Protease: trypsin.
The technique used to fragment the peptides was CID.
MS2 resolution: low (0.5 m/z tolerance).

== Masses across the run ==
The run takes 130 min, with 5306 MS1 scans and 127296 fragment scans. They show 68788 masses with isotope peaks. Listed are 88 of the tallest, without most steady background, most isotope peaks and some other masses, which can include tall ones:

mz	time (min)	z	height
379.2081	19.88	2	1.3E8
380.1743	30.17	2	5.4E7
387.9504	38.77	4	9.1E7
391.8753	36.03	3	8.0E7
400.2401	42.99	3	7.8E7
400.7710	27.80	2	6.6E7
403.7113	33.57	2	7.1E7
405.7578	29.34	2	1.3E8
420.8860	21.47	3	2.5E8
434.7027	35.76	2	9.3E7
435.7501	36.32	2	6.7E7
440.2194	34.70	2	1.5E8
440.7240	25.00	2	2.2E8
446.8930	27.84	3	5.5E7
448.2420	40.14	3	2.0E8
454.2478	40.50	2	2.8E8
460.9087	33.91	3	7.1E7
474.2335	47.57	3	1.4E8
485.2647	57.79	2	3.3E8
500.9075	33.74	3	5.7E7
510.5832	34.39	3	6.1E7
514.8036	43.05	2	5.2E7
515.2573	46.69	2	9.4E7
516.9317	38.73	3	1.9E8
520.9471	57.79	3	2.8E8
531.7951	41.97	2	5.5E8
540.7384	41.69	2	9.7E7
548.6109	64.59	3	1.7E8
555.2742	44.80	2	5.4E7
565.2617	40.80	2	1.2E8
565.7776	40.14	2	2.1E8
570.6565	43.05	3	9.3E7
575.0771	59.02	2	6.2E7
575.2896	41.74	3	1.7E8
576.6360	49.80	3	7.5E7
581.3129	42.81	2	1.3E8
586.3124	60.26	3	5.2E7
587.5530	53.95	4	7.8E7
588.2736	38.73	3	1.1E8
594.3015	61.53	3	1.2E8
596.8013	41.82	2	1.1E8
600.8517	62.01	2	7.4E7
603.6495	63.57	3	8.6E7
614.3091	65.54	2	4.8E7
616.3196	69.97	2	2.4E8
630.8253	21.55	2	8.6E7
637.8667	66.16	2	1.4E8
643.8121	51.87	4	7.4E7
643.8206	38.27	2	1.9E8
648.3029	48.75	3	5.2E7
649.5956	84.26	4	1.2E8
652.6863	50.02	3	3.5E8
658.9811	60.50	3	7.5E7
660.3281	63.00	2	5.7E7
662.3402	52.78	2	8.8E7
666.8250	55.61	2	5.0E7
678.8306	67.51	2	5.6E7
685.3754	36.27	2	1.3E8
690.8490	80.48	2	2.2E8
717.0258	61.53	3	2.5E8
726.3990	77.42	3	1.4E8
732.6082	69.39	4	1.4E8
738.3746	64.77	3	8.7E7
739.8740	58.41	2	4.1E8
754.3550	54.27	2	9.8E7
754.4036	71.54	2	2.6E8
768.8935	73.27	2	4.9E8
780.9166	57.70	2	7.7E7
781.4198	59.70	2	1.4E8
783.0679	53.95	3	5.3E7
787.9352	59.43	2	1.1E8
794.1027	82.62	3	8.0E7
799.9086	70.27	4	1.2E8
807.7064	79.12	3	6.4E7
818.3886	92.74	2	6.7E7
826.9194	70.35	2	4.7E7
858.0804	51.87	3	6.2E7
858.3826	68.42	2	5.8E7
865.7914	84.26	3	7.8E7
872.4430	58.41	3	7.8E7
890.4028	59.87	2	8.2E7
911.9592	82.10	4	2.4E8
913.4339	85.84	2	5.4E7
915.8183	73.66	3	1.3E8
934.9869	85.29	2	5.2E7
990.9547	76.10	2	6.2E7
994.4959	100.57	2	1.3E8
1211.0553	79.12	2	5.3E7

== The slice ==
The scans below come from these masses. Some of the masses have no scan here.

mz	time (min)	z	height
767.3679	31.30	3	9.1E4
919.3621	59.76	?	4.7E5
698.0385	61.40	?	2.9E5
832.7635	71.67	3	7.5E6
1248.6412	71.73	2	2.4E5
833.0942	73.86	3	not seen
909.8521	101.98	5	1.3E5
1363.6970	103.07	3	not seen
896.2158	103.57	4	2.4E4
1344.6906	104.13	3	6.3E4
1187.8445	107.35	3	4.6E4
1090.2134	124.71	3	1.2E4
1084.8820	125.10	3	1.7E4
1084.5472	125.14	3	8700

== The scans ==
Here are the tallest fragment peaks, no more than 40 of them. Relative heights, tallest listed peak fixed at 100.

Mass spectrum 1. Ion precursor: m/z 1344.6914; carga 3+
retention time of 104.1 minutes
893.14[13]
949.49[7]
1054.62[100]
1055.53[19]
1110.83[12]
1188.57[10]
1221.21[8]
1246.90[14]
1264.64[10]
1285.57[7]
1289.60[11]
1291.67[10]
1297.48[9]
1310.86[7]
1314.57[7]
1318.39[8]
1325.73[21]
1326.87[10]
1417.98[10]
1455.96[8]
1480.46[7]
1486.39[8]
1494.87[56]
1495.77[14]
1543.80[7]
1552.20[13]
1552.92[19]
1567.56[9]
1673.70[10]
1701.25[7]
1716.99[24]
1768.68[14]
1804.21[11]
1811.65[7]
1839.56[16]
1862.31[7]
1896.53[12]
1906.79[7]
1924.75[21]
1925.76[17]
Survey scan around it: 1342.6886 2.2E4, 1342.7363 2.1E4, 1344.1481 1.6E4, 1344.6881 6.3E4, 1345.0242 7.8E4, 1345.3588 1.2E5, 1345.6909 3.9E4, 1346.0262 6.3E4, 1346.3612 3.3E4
Plausible peptides:
1. LQIAACSNQDPLQGTTGLIPLLGIDVWEHAYYLQYK | 90%
Peak annotations: 893.14 [y14++], 949.49 [y15++], 1054.62 [y17++], 1246.90 [y21++], 1297.48 [y22++], 1325.73 [y23++], 1494.87 [y26++], 1552.20 [y27++], 1673.70 [y29++], 1716.99 [y30++], 1768.68 [y31++], 1804.21 [y32++], 1839.56 [y33++], 1264.64 [y34+++], 1811.65 [b18+], 1924.75 [b19+], 1862.31 [b34++], 1925.76 [b19+ M+1]

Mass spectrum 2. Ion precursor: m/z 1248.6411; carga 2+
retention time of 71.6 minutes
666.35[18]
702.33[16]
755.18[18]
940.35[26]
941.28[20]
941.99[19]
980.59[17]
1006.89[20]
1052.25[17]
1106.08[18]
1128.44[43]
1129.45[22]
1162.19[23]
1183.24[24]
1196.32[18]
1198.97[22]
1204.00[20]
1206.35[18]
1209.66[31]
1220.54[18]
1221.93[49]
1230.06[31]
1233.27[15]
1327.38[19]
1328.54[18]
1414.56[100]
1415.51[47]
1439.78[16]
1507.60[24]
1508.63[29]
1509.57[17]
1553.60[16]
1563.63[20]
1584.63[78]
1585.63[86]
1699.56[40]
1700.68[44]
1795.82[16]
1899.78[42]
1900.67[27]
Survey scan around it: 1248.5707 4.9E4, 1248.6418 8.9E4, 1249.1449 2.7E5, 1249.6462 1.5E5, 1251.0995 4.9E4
Plausible peptides:
1. IGDVVLSIDGISAQGMTHLEAQNK | 90%
Peak annotations: 702.33 [y6+], 940.35 [y8+], 1128.44 [y10+], 1327.38 [y12+], 1414.56 [y13+], 1584.63 [y15+], 1699.56 [y16+], 1899.78 [y18+], 1006.89 [y19++], 1106.08 [y21++], 1795.82 [y17-NH3+], 666.35 [b7-H2O+], 1129.45 [y10+ M+1], 1328.54 [y12+ M+1], 1415.51 [y13+ M+1], 1585.63 [y15+ M+1], 1700.68 [y16+ M+1], 1900.67 [y18+ M+1]

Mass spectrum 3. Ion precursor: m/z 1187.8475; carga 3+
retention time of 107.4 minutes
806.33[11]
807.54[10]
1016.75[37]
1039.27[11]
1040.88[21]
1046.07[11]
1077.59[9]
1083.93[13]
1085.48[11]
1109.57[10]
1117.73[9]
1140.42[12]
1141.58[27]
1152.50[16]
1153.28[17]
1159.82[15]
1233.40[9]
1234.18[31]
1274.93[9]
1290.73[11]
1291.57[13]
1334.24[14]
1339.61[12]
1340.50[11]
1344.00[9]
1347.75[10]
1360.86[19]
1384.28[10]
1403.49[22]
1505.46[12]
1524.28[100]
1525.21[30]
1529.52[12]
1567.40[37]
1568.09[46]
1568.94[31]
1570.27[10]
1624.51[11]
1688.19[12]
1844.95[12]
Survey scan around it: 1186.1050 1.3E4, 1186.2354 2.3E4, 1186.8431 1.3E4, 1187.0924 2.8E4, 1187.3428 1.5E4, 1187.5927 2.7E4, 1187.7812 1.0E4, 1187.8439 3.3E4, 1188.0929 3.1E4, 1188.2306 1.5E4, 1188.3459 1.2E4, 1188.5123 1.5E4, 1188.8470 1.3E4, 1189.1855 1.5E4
Plausible peptides:
1. (pyro)-QFTGPEIQFLLSC(cam)SEADENEMINC(cam)EEFANR | 60%
2. another sequence or form | 40%
Peak annotations: 1039.27 [y8+], 1152.50 [y9+], 1109.57 [y18++], 1153.28 [y19++], 1339.61 [y22++], 1403.49 [y23++], 1524.28 [y25++], 1140.42 [b20++]

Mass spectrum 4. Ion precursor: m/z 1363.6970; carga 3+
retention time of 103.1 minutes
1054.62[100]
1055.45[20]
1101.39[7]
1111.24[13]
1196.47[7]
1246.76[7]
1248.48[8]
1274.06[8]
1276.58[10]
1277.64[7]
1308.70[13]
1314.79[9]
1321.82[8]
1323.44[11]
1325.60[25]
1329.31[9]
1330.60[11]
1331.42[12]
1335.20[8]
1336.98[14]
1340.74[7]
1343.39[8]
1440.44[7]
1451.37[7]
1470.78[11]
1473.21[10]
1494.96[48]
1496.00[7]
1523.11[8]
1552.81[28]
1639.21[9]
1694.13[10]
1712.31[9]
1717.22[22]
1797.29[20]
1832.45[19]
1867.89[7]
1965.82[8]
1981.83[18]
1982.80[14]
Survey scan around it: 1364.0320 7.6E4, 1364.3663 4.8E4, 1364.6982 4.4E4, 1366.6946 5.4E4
Relative to scan 1, the neutral mass is about 57.02 Da heavier. The peaks in common include scan 1's y17++, y21++, y23++, y26++ and y30++. Moved by the same mass, divided by the ion's charge: that scan's b19+ to 1981.83, y31++ to 1797.29, y32++ to 1832.45, y33++ to 1867.89.
Plausible peptides:
1. LQIAAC(cam)SNQDPLQGTTGLIPLLGIDVWEHAYYLQYK | 90%
Peak annotations: 1054.62 [y17++], 1111.24 [y18++], 1246.76 [y21++], 1325.60 [y23++], 1494.96 [y26++], 1552.81 [y27++], 1717.22 [y30++], 1797.29 [y31++], 1832.45 [y32++], 1867.89 [y33++], 1101.39 [b10+], 1981.83 [b19+], 1982.80 [b19+ M+1]

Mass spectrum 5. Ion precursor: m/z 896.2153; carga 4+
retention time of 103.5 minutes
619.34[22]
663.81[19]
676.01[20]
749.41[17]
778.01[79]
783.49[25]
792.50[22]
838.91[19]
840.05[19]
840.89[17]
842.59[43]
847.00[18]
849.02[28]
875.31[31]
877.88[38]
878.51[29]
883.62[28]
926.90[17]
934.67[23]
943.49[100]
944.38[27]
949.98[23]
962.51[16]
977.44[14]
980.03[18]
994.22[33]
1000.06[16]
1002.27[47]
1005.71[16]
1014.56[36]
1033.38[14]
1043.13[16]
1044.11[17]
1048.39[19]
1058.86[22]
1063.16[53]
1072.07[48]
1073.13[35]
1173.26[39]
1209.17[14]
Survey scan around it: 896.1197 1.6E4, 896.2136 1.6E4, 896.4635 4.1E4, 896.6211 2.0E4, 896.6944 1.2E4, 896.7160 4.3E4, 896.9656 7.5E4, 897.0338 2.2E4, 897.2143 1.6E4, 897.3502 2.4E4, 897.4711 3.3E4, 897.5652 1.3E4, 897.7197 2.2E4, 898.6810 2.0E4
Plausible peptides:
1. LPHMWGQSLYILGSLMAEGFLAPGEIDPLNRR | 90%
Peak annotations: 883.62 [y7+], 619.34 [y11++], 676.01 [y12++], 778.01 [y14++], 842.59 [y15++], 877.88 [y16++], 943.49 [y17++], 1000.06 [y18++], 1072.07 [y20++], 663.81 [b11++], 792.50 [b14++], 849.02 [b15++], 949.98 [b17++], 1014.56 [b18++], 1043.13 [b19++], 1173.26 [b21++], 1005.71 [b18-H2O++]

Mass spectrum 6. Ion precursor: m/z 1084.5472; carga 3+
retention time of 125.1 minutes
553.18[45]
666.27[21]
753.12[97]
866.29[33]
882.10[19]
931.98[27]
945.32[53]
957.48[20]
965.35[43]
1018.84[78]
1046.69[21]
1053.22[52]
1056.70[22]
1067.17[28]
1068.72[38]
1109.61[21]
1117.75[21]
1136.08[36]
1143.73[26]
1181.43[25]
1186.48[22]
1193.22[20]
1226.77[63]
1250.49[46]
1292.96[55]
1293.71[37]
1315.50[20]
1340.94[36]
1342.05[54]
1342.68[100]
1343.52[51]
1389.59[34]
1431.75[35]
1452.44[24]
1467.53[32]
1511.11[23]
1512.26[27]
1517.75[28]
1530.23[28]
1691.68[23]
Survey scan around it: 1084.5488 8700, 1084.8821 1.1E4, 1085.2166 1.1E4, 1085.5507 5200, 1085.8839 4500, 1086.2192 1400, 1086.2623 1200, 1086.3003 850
Plausible peptides:
1. MTQIMFETFNVPAMYVAIQAVLSLYASGR | 90%
Peak annotations: 553.18 [y5+], 666.27 [y6+], 753.12 [y7+], 866.29 [y8+], 965.35 [y9+], 1136.08 [y21++], 1186.48 [y22++], 1389.59 [y25++], 1342.68 [b11+], 1143.73 [b20++], 1193.22 [b21++], 1293.71 [b23++], 1431.75 [b25++], 1467.53 [b26++], 1511.11 [b27++], 1340.94 [b24-H2O++], 1530.23 [b28-H2O++], 1250.49 [y23++ or b22++], 1315.50 [y24-NH3++ or y24-H2O++], 1343.52 [b11+ M+1]

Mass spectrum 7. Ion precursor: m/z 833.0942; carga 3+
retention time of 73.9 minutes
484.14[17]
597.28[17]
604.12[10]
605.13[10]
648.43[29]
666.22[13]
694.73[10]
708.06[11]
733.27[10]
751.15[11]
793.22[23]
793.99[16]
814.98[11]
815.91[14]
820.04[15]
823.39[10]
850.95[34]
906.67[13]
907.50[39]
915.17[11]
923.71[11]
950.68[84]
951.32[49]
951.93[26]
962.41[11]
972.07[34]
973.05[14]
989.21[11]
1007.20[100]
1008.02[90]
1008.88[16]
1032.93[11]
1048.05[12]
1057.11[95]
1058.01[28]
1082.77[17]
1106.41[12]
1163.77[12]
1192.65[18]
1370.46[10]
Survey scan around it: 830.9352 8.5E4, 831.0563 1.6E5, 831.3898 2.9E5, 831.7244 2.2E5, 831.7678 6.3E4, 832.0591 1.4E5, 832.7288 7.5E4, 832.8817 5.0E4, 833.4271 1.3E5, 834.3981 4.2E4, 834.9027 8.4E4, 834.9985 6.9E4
Plausible peptides:
1. IGDVVLSIDGISAQGMTHLEAQN(deam)K | 40%
2. IGDVVLSIDGISAQGMTHLEAQ(deam)NK | 25%
3. IGDVVLSIDGISAQ(deam)GMTHLEAQNK | 20%
4. another sequence or form | 15%
Localization is not certain.
Peak annotations, taking the likeliest candidate: 793.22 [y15++], 850.95 [y16++], 907.50 [y17++], 950.68 [y18++], 1007.20 [y19++], 1057.11 [y20++], 1106.41 [y21++], 1192.65 [y23++], 484.14 [b5+], 597.28 [b6+], 823.39 [y7-NH3+], 1048.05 [y20-H2O++], 666.22 [b7-H2O+ or y19-H2O+++]

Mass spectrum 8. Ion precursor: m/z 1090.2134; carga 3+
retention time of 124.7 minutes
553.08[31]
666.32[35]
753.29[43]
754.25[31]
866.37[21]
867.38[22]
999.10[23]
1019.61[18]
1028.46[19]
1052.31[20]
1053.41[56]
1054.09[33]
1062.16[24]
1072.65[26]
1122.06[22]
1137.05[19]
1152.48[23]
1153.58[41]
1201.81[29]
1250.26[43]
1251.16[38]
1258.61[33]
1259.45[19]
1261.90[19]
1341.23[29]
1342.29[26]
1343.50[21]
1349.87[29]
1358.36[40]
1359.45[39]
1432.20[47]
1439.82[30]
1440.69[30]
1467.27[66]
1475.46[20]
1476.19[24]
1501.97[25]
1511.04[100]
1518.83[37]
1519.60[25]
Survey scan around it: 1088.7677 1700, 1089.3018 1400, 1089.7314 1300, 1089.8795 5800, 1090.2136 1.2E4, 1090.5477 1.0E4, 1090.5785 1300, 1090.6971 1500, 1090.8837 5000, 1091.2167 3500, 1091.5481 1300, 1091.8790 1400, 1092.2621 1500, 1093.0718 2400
Plausible peptides:
1. M(ox)TQIMFETFNVPAMYVAIQAVLSLYASGR isolated at M+1 | 50%
2. MTQIM(ox)FETFNVPAMYVAIQ(deam)AVLSLYASGR | 25%
3. M(ox)TQIMFETFNVPAMYVAIQ(deam)AVLSLYASGR | 10%
4. another sequence or form | 15%
Peak annotations, taking the likeliest candidate: 553.08 [y5+], 666.32 [y6+], 753.29 [y7+], 866.37 [y8+], 1062.16 [y20++], 1250.26 [y23++], 1052.31 [b18++], 1152.48 [b20++], 1201.81 [b21++], 1258.61 [b22++], 1439.82 [b25++], 1475.46 [b26++], 1518.83 [b27++], 1358.36 [b24++ or b11+]

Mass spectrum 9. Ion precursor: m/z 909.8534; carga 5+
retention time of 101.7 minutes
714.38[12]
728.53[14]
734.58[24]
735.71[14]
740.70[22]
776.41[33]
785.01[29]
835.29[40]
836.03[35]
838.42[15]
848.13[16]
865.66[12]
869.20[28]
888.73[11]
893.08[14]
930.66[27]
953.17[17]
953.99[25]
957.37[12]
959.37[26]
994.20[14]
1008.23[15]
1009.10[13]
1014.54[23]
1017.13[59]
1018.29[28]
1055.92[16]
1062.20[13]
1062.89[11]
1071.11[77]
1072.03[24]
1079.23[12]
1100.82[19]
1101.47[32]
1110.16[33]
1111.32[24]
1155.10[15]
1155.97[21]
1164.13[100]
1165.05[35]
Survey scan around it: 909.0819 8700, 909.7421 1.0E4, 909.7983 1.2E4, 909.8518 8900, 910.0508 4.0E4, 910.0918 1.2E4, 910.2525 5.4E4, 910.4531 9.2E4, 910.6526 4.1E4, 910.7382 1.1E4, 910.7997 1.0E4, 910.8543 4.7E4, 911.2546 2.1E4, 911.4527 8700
Plausible peptides:
1. SVNC(cam)DSQDPTVSHPEFLNLWWDTFTTNVLPLLQHHGLVK | 90%
Peak annotations: 1017.13 [y18++], 1110.16 [y19++], 714.38 [b13++], 957.37 [b17++], 1014.54 [b18++], 1071.11 [b19++], 1164.13 [b20++]

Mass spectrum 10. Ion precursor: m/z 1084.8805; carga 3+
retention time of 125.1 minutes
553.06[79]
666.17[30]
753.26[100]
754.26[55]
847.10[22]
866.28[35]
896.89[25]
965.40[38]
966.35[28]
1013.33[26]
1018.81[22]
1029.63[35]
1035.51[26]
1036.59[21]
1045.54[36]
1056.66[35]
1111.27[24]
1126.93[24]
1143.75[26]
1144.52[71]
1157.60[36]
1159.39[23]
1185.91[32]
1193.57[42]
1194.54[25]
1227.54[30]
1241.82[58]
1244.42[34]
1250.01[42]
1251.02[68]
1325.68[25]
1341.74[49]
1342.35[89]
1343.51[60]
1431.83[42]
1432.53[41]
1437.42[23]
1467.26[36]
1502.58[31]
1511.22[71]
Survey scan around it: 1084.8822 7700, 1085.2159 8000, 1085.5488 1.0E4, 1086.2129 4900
Plausible peptides:
1. MTQIMFETFNVPAMYVAIQAVLSLYASGR isolated at M+1 | 90%
Peak annotations: 553.06 [y5+], 666.17 [y6+], 753.26 [y7+], 866.28 [y8+], 965.40 [y9+], 1185.91 [y22++], 1251.02 [y23++], 1342.35 [b11+], 1144.52 [b20++], 1193.57 [b21++], 1250.01 [b22++], 1431.83 [b25++], 1467.26 [b26++], 1511.22 [b27++], 1111.27 [b9-H2O+], 1035.51 [b18-H2O++], 1126.93 [y21-NH3++ or y21-H2O++], 1437.42 [y26-H2O++ or y26-NH3++], 754.26 [y7+ M+1], 966.35 [y9+ M+1], 1343.51 [b11+ M+1]

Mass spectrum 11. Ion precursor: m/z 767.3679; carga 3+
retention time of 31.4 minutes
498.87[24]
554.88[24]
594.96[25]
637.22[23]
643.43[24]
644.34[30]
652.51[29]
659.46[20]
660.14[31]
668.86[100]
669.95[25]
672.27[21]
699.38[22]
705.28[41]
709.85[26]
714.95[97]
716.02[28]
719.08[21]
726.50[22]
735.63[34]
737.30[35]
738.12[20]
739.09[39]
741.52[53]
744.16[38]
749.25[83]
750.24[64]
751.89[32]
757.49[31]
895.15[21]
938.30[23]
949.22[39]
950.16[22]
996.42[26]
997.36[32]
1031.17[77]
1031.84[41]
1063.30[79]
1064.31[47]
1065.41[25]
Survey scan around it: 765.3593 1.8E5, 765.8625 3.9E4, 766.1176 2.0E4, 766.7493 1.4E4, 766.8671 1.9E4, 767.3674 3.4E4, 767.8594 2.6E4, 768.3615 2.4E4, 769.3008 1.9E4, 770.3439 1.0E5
Plausible peptides:
1. THYPAQQGEYQPQQPVYHK isolated at M+1 | 55%
2. another sequence or form | 45%
Peak annotations: 643.43 [y5+], 996.42 [y8+], 498.87 [y8++], 644.34 [y10++], 737.30 [y12++], 1031.17 [y17++], 652.51 [b11++]

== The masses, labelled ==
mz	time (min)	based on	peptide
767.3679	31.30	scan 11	THYPAQQGEYQPQQPVYHK isolated at M+1 (uncertain)
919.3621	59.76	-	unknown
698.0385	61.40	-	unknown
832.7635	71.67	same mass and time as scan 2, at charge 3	IGDVVLSIDGISAQGMTHLEAQNK
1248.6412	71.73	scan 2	IGDVVLSIDGISAQGMTHLEAQNK
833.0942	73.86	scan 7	IGDVVLSIDGISAQGMTHLEAQN(deam)K (site uncertain)
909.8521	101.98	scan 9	SVNC(cam)DSQDPTVSHPEFLNLWWDTFTTNVLPLLQHHGLVK
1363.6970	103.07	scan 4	LQIAAC(cam)SNQDPLQGTTGLIPLLGIDVWEHAYYLQYK
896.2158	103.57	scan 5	LPHMWGQSLYILGSLMAEGFLAPGEIDPLNRR
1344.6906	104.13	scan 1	LQIAACSNQDPLQGTTGLIPLLGIDVWEHAYYLQYK
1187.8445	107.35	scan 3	(pyro)-QFTGPEIQFLLSC(cam)SEADENEMINC(cam)EEFANR (uncertain)
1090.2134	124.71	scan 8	M(ox)TQIMFETFNVPAMYVAIQAVLSLYASGR isolated at M+1 (modification uncertain)
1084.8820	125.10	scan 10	MTQIMFETFNVPAMYVAIQAVLSLYASGR isolated at M+1
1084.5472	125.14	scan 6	MTQIMFETFNVPAMYVAIQAVLSLYASGR